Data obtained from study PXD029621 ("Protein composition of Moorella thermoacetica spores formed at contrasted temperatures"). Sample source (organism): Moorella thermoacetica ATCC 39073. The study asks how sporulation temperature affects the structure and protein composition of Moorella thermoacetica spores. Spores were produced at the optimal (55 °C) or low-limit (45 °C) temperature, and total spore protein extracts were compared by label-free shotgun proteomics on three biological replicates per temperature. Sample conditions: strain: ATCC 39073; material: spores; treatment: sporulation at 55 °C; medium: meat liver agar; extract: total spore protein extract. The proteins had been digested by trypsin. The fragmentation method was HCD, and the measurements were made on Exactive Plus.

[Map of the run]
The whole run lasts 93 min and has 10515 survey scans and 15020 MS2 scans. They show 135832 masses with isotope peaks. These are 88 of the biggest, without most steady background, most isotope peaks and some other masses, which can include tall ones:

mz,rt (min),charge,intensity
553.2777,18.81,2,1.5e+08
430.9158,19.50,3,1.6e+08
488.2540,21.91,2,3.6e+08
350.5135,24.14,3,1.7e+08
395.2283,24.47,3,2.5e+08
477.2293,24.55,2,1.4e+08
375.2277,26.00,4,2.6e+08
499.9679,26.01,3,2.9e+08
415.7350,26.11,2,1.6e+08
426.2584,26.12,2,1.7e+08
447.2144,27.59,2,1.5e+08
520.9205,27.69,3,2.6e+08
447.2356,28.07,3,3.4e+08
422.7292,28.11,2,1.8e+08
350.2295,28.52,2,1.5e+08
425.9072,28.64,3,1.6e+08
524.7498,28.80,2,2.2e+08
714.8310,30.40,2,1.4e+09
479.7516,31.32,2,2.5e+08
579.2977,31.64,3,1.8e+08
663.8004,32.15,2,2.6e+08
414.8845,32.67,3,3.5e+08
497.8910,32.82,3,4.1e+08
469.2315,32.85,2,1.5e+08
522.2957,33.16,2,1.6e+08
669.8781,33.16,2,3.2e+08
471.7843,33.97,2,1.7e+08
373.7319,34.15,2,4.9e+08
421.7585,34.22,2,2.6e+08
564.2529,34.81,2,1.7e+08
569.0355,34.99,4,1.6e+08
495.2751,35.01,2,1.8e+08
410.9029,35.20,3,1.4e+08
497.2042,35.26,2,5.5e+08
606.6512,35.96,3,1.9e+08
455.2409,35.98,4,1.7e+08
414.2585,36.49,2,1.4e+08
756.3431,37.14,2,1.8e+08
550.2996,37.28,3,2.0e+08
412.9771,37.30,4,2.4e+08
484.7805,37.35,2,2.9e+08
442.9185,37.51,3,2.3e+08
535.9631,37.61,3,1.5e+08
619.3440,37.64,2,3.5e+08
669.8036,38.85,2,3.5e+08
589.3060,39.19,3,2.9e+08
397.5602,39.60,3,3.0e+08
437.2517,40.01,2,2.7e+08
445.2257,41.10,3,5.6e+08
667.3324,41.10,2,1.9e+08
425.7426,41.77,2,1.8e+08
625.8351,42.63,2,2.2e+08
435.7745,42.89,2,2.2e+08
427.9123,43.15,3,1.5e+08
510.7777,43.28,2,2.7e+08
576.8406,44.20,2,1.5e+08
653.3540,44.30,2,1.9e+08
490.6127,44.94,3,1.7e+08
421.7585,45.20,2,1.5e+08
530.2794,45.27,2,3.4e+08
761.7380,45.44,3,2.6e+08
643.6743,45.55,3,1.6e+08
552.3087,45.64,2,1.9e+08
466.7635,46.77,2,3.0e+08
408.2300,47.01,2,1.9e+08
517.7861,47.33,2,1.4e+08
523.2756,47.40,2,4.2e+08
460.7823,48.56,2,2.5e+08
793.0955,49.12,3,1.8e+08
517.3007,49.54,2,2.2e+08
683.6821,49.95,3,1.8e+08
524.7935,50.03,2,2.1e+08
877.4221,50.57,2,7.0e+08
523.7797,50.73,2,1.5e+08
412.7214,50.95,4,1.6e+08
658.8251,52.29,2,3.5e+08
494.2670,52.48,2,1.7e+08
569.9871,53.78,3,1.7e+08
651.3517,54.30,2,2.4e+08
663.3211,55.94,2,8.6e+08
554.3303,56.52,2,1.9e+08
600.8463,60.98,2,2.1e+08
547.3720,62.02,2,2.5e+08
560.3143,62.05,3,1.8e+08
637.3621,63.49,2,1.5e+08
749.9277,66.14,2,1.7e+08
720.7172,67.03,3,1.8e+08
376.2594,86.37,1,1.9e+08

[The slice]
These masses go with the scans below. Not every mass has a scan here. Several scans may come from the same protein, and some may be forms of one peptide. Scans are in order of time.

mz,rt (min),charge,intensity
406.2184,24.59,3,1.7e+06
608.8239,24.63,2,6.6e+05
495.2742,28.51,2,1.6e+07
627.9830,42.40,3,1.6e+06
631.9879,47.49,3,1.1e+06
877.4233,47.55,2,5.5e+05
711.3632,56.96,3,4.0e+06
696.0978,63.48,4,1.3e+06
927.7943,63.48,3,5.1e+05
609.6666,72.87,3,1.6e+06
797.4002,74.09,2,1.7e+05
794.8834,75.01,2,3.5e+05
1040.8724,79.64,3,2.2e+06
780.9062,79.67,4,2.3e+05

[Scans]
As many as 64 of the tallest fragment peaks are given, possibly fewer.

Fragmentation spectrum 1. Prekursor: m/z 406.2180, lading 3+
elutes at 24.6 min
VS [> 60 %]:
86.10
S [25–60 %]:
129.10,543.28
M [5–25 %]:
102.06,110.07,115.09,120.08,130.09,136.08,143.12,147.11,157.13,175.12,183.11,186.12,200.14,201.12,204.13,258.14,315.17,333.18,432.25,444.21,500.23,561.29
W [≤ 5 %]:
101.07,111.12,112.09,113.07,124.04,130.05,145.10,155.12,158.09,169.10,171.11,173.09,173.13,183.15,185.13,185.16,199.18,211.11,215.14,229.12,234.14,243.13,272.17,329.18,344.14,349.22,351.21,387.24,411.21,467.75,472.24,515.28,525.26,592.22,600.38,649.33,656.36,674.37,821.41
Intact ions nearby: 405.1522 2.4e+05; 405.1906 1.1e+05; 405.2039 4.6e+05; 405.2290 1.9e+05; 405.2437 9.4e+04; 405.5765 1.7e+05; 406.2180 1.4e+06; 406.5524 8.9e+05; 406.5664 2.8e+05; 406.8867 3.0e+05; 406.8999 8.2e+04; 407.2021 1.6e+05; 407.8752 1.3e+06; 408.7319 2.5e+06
Ranking:
1. AKEDVIEVEGK, high
From: Translation initiation factor IF-1 (infA, Q2RFS1)
Annotation:
  86.10 imm. L/I
  102.06 imm. E
  129.10 y1-H2O
  130.09 y1-NH3
  147.11 y1
  183.11 b2-NH3
  186.12 y2-H2O
  200.14 b2
  201.12 internal EV-CO
  204.13 y2
  211.11 internal EV-H2O
  215.14 internal IE-CO
  229.12 internal EV
  243.13 internal IE
  258.14 internal KE
  315.17 y3-H2O
  329.18 b3
  333.18 y3
  344.14 internal EDV
  432.25 y4
  444.21 b4
  472.24 internal KEDV
  515.28 a5
  525.26 b5-H2O
  543.28 b5
  561.29 y5
  656.36 b6
  674.37 y6

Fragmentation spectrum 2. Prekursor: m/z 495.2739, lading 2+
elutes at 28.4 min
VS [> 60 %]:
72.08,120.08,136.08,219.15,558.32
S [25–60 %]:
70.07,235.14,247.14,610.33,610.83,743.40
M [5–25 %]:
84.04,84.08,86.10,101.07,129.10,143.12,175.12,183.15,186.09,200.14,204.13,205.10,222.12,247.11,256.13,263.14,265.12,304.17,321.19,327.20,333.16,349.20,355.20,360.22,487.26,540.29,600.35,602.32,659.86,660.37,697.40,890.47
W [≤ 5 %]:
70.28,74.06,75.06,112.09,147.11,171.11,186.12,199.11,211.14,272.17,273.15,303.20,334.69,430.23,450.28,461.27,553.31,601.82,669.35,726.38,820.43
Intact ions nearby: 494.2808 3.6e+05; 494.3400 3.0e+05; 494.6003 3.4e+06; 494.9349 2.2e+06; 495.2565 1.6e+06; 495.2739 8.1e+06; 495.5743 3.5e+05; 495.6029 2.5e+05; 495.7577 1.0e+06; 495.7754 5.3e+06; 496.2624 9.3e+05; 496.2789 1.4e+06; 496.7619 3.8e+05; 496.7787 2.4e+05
Ranking:
1. VFGQPTGVGK, high
From: Peptidase dimerization (Moth_1646, Q2RHZ1)
Annotation:
  70.07 imm. P
  72.08 imm. V
  74.06 imm. T
  84.04 imm. Q-NH3
  84.08 imm. K-NH3
  101.07 imm. Q
  120.08 imm. F
  129.10 y1-H2O
  147.11 y1
  171.11 internal PT-CO
  186.09 internal GQ
  186.12 y2-H2O
  199.11 internal PT
  204.13 y2
  205.10 internal FG
  219.15 a2
  247.14 b2
  256.13 internal PTG
  303.20 y3
  304.17 b3
  333.16 internal FGQ
  334.69 y7-H2O^2+
  355.20 internal PTGV
  360.22 y4
  461.27 y5
  558.32 y6
  669.35 y7-NH3
  726.38 y8-NH3
  743.40 y8
  890.47 y9

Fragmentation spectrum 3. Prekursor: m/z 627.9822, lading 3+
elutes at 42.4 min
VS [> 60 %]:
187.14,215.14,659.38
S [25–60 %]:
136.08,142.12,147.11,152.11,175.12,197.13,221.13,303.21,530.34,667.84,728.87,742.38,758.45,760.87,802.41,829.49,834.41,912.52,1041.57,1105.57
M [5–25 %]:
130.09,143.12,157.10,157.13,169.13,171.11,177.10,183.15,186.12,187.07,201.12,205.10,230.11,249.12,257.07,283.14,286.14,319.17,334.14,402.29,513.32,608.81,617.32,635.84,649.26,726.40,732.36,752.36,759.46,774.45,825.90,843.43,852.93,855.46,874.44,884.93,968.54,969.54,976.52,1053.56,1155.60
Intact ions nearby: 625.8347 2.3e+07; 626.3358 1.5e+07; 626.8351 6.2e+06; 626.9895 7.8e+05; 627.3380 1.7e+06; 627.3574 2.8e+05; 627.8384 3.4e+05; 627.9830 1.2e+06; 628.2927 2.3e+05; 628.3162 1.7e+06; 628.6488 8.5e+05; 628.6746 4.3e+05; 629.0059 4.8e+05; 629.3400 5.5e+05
Ranking:
1. LTFGETQEM(+15.99)AVEQVRK, high
From: Peptidase dimerization (Moth_1646, Q2RHZ1)
Annotation:
  130.09 y1-NH3
  143.12 internal AV-CO
  147.11 y1
  171.11 internal AV
  177.10 internal FG-CO
  187.07 internal GE
  187.14 a2
  197.13 b2-H2O
  205.10 internal FG
  215.14 b2
  221.13 internal TF-CO
  230.11 internal TQ
  249.12 internal TF
  303.21 y2
  334.14 internal FGE
  402.29 y3
  530.34 y4
  608.81 y10-NH3^2+
  617.32 y10^2+
  635.84 y11-CH4SO^2+
  659.38 y5
  667.84 y11^2+
  728.87 y13-CH4SO^2+
  732.36 y12^2+
  752.36 y13-NH3^2+
  758.45 y6
  760.87 y13^2+
  802.41 y14-CH4SO^2+
  829.49 y7
  834.41 y14^2+
  852.93 y15-CH4SO^2+
  884.93 y15^2+
  912.52 y8-CH4SO
  976.52 y8
  1041.57 y9-CH4SO
  1105.57 y9

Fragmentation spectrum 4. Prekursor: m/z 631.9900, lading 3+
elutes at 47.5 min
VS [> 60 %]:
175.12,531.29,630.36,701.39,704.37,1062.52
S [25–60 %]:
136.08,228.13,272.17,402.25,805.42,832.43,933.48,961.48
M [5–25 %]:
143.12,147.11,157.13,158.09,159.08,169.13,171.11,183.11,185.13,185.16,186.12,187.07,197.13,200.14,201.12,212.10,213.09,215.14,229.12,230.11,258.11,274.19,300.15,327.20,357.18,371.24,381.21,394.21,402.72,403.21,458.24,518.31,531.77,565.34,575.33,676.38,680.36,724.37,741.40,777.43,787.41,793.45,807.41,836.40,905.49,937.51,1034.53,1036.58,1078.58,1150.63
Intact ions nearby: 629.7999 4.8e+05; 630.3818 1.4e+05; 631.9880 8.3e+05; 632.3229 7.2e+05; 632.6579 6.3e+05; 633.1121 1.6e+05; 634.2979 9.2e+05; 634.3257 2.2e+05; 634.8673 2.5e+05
Ranking:
1. RLTFGETQEMAVEQVR, high
From: Peptidase dimerization (Moth_1646, Q2RHZ1)
Annotation:
  143.12 internal AV-CO
  158.09 y1-NH3
  159.08 internal GE-CO
  171.11 internal AV
  175.12 y1
  186.12 b3^2+
  187.07 internal GE
  197.13 internal LT-H2O
  200.14 internal QV-CO
  201.12 internal VE-CO
  212.10 internal TQ-H2O
  215.14 internal LT
  228.13 internal QV
  229.12 internal VE
  230.11 internal TQ
  258.11 internal QE
  274.19 y2
  300.15 internal AVE
  357.18 internal VEQ
  371.24 b3
  394.21 b7-H2O^2+
  402.25 y3
  403.21 b7^2+
  458.24 b8-H2O^2+
  518.31 b4
  531.29 y4
  531.77 b9^2+
  575.33 b5
  630.36 y5
  676.38 a6
  701.39 y6
  704.37 b6
  787.41 b7-H2O
  805.42 b7
  832.43 y7
  905.49 a8
  933.48 b8
  961.48 y8
  1034.53 a9
  1062.52 b9

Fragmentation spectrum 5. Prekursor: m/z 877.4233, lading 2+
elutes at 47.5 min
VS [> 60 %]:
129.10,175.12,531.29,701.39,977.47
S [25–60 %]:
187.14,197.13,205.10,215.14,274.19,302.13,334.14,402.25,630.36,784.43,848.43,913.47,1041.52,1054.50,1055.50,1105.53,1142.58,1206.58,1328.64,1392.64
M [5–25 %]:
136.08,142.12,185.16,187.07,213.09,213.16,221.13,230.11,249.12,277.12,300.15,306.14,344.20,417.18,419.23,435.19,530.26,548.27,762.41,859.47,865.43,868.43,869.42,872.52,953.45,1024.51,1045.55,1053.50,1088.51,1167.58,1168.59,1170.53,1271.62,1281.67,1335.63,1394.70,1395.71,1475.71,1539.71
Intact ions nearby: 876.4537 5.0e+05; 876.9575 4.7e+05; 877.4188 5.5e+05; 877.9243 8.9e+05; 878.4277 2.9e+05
Relative to scan 3, the neutral mass is about 128.09 Da lighter. Shared peaks include scan 3's b2. Shifted by that mass: that scan's y2 to 175.12 (y1 here), y3 to 274.19 (y2 here), y4 to 402.25 (y3 here), y5 to 531.29 (y4 here), y6 to 630.36 (y5 here).
Ranking:
1. LTFGETQEM(+15.99)AVEQVR, high
From: Peptidase dimerization (Moth_1646, Q2RHZ1)
Annotation:
  175.12 y1
  187.07 internal GE
  187.14 a2
  197.13 b2-H2O
  205.10 internal FG
  215.14 b2
  221.13 internal TF-CO
  230.11 internal TQ
  249.12 internal TF
  274.19 y2
  300.15 internal AVE
  306.14 internal TFG
  334.14 internal FGE
  344.20 b3-H2O
  402.25 y3
  419.23 b4
  435.19 internal TFGE
  530.26 b5-H2O
  531.29 y4
  548.27 b5
  630.36 y5
  701.39 y6
  784.43 y7-CH4SO
  848.43 y7
  913.47 y8-CH4SO
  977.47 y8
  1088.51 y9-NH3
  1105.53 y9
  1142.58 y10-CH4SO
  1206.58 y10
  1271.62 y11-CH4SO
  1328.64 y12-CH4SO
  1335.63 y11
  1392.64 y12
  1475.71 y13-CH4SO
  1539.71 y13

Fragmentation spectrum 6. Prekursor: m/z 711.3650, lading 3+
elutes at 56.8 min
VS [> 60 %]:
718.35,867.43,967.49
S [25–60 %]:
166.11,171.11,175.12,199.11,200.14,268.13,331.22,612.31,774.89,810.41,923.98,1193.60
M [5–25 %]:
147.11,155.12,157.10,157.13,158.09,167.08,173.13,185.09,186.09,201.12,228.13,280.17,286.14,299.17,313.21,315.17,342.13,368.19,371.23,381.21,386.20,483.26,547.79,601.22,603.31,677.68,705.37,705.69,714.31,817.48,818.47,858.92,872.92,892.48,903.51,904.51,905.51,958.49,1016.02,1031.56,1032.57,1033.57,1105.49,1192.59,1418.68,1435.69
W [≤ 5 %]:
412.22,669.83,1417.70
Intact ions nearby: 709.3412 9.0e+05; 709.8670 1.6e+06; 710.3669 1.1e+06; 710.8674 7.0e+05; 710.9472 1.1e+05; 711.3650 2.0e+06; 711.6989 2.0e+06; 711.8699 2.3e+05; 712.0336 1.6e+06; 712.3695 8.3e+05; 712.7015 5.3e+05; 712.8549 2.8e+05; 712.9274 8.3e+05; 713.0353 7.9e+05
Ranking:
1. TPSINALPDEC(+57.02)VIYIDRR, high
From: Peptidase dimerization (Moth_1646, Q2RHZ1)
Annotation:
  157.10 internal PS-CO
  158.09 y1-NH3
  166.11 y2^2+
  167.08 internal PS-H2O
  171.11 a2
  173.13 internal SI-CO
  175.12 y1
  185.09 internal PS
  186.09 internal NA
  199.11 b2
  200.14 internal IN-CO
  201.12 internal SI
  228.13 internal IN
  268.13 b3-H2O
  280.17 y4^2+
  286.14 b3
  299.17 internal INA
  313.21 y2-H2O
  315.17 internal SIN
  331.22 y2
  342.13 internal PDE
  381.21 b4-H2O
  386.20 internal SINA
  412.22 internal PSIN
  483.26 internal PSINA
  547.79 y8^2+
  603.31 y9-H2O^2+
  612.31 y9^2+
  669.83 y10^2+
  677.68 y17^3+
  705.37 precursor-H2O^3+
  705.69 precursor-NH3^3+
  714.31 internal PDEC(+57.02)VI
  718.35 y11^2+
  774.89 y12^2+
  810.41 y13^2+
  858.92 y14-NH3^2+
  867.43 y14^2+
  923.98 y15^2+
  958.49 y16-H2O^2+
  967.49 y16^2+
  1016.02 y17^2+
  1417.70 y11-H2O
  1418.68 y11-NH3
  1435.69 y11

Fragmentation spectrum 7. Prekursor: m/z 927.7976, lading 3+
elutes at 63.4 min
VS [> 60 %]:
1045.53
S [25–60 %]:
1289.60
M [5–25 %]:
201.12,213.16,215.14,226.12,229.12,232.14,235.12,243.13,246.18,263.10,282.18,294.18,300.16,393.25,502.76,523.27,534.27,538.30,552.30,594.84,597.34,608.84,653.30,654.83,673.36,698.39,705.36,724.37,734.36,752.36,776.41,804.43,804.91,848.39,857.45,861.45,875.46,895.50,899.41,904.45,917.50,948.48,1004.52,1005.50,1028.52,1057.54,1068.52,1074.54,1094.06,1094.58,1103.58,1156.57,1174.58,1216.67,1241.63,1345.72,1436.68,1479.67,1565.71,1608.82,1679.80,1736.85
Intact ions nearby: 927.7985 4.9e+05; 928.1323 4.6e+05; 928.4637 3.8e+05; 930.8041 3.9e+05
Ranking:
1. VAEPHGGKVEVLEFDEPSYTGFVFK, high
From: Peptidase dimerization (Moth_1646, Q2RHZ1)
Annotation:
  201.12 internal VE-CO
  213.16 internal VL
  215.14 internal LE-CO
  229.12 internal VE
  235.12 internal PH
  243.13 internal LE
  263.10 internal FD
  294.18 y2
  300.16 b3
  393.25 y3
  502.76 b10^2+
  523.27 y9^2+
  534.27 b5
  552.30 b11^2+
  597.34 y5
  608.84 b12^2+
  653.30 internal PSYTGF
  673.36 b13^2+
  698.39 y6
  776.41 b8
  857.45 b9-H2O
  861.45 y7
  875.46 b9
  948.48 y8
  1004.52 b10
  1028.52 y9-NH3
  1045.53 y9
  1103.58 b11
  1156.57 y10-H2O
  1174.58 y10
  1216.67 b12
  1241.63 y22^2+
  1289.60 y11
  1345.72 b13
  1436.68 y12
  1565.71 y13
  1736.85 b16

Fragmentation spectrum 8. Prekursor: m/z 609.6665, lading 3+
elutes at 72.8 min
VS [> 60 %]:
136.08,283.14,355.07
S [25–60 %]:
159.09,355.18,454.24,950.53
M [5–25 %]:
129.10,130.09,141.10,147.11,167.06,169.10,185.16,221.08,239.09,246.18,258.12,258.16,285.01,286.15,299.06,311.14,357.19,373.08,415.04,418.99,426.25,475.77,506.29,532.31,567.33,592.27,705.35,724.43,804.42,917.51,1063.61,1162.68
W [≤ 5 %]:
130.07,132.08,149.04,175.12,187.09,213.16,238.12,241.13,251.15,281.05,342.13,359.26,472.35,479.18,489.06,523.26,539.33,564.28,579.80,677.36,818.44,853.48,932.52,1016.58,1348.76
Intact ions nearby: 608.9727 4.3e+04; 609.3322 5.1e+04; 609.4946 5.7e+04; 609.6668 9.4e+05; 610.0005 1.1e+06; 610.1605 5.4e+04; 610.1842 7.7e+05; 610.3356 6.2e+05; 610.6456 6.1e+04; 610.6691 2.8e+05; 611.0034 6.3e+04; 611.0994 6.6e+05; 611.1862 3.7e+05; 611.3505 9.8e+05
Ranking:
1. YFPAWVLPEDHLLVK, high
From: Peptidase dimerization (Moth_1646, Q2RHZ1)
Annotation:
  129.10 y1-H2O
  130.09 y1-NH3
  136.08 imm. Y
  141.10 internal PA-CO
  147.11 y1
  159.09 imm. W
  169.10 internal PA
  185.16 internal VL-CO
  213.16 internal VL
  246.18 y2
  251.15 internal HL
  258.12 internal AW
  258.16 internal WV-CO
  283.14 a2
  286.15 internal WV
  311.14 b2
  342.13 internal PED
  355.18 internal PAW
  357.19 internal AWV
  359.26 y3
  454.24 internal PAWV
  472.35 y4
  475.77 y8^2+
  506.29 y13^3+
  532.31 y9^2+
  567.33 internal PAWVL
  592.27 internal PEDHL
  705.35 internal PEDHLL
  724.43 y6
  853.48 y7
  932.52 y8-H2O
  950.53 y8
  1063.61 y9
  1162.68 y10
  1348.76 y11

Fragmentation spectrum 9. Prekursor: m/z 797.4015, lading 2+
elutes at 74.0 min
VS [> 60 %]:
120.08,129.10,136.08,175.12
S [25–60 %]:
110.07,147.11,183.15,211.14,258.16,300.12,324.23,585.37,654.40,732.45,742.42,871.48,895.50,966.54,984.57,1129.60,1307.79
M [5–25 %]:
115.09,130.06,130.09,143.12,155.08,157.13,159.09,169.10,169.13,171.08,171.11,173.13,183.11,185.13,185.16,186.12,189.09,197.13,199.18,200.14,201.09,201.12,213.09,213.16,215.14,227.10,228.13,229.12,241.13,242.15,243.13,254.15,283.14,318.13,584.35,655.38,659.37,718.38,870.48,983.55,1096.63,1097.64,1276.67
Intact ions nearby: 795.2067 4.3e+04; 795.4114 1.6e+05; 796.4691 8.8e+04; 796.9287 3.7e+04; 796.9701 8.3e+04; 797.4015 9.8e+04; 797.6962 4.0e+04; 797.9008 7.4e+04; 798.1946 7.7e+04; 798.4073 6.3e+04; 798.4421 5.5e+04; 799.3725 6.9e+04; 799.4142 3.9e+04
Ranking:
1. STEFYAYFPTVLR, high
From: Peptidase dimerization (Moth_1646, Q2RHZ1)
Annotation:
  120.08 imm. F
  136.08 imm. Y
  171.08 b2-H2O
  175.12 y1
  189.09 b2
  300.12 b3-H2O
  318.13 b3
  585.37 y5
  895.50 y7
  966.54 y8
  1129.60 y9
  1276.67 y10
Likely interfering peptide: WVPLLLQSAPQLAR (2+, m/z 796.47): y6 655.38, y7 742.42, y8 870.48, y9 983.55

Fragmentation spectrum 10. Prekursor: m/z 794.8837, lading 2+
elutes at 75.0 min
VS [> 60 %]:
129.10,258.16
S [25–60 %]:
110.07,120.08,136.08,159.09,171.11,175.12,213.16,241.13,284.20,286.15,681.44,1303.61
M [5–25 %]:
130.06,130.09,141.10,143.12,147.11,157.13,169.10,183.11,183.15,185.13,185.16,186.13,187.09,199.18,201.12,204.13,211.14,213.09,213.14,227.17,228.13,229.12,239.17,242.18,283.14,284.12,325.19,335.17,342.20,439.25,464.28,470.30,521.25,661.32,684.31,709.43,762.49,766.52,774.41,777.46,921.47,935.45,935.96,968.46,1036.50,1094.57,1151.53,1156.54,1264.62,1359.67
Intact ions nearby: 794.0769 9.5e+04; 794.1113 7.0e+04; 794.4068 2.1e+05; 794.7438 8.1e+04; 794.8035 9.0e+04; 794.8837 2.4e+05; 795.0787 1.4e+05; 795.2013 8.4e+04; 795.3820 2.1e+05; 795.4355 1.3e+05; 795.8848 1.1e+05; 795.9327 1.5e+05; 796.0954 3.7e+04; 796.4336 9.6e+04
Ranking:
1. WVFSTNGIYWMGK, high
From: Peptidase dimerization (Moth_1646, Q2RHZ1)
Annotation:
  120.08 imm. F
  129.10 y1-H2O
  130.09 y1-NH3
  136.08 imm. Y
  147.11 y1
  159.09 imm. W
  204.13 y2
  258.16 a2
  286.15 b2
  335.17 y3
  521.25 y4
  684.31 y5
  968.46 y8
  1156.54 y10
  1303.61 y11
Likely interfering peptide: VLIIDDFLASGEAAR (2+, m/z 795.43): y1 175.12, b2 213.16, y7 661.32, y8 774.41, y9 921.47, y10 1036.50, y11 1151.53, y12 1264.62

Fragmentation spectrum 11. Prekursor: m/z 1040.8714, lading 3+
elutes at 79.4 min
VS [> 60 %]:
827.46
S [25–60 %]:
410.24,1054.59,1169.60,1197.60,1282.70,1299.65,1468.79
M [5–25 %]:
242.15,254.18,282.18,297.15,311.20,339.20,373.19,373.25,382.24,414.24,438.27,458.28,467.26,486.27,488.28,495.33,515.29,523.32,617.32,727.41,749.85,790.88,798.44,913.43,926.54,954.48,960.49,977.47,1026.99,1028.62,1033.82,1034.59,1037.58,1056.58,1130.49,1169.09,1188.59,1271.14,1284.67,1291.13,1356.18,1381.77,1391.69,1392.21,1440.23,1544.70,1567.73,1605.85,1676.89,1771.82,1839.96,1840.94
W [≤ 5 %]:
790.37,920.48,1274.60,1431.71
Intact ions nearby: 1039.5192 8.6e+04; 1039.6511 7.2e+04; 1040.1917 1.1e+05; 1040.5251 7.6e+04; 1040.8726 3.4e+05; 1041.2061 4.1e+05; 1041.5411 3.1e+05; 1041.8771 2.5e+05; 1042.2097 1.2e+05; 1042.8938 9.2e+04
Ranking:
1. AGIPAIGFGPGDEVYAHSVLDQVPIEDVVR, high
From: Peptidase dimerization (Moth_1646, Q2RHZ1)
Annotation:
  242.15 b3
  282.18 internal IPA
  311.20 a4
  339.20 b4
  373.25 y3
  382.24 a5
  410.24 b5
  414.24 y7^2+
  438.27 internal QVPI
  486.27 internal PAIGF
  488.28 y4
  495.33 a6
  523.32 b6
  617.32 y5
  727.41 b8
  827.46 y7
  920.48 y16^2+
  960.49 y27^3+
  1054.59 y9
  1169.09 y21^2+
  1169.60 y21^2+ isotope
  1188.59 y22-H2O^2+
  1197.60 y22^2+
  1271.14 y23^2+
  1282.70 y11
  1291.13 y24-NH3^2+
  1299.65 y24^2+
  1356.18 y25^2+
  1381.77 y12
  1391.69 y26^2+
  1431.71 y27-NH3^2+
  1440.23 y27^2+
  1468.79 y13
  1605.85 y14
  1676.89 y15
  1839.96 y16

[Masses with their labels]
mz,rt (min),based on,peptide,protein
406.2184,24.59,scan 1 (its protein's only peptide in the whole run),AKEDVIEVEGK,infA (rests on one peptide)
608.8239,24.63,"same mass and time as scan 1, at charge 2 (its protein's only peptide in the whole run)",AKEDVIEVEGK,infA (rests on one peptide)
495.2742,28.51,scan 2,VFGQPTGVGK,Peptidase dimerization (Q2RHZ1)
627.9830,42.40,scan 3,LTFGETQEM(+15.99)AVEQVRK,Peptidase dimerization (Q2RHZ1)
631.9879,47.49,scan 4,RLTFGETQEMAVEQVR,Peptidase dimerization (Q2RHZ1)
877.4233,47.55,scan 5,LTFGETQEM(+15.99)AVEQVR,Peptidase dimerization (Q2RHZ1)
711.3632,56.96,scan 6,TPSINALPDEC(+57.02)VIYIDRR,Peptidase dimerization (Q2RHZ1)
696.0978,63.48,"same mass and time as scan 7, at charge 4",VAEPHGGKVEVLEFDEPSYTGFVFK,Peptidase dimerization (Q2RHZ1)
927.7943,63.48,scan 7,VAEPHGGKVEVLEFDEPSYTGFVFK,Peptidase dimerization (Q2RHZ1)
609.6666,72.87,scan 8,YFPAWVLPEDHLLVK,Peptidase dimerization (Q2RHZ1)
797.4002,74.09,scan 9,STEFYAYFPTVLR,Peptidase dimerization (Q2RHZ1)
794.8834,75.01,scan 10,WVFSTNGIYWMGK,Peptidase dimerization (Q2RHZ1)
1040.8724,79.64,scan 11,AGIPAIGFGPGDEVYAHSVLDQVPIEDVVR,Peptidase dimerization (Q2RHZ1)
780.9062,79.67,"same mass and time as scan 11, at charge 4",AGIPAIGFGPGDEVYAHSVLDQVPIEDVVR,Peptidase dimerization (Q2RHZ1)

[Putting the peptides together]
- Scans 2, 3, 4, 5, 6, 7, 8, 9, 10 and 11: 10 peptides of Peptidase dimerization (Moth_1646, Q2RHZ1). These scans cover residues 246-304, 308-322 and 331-396 of its 401 residues.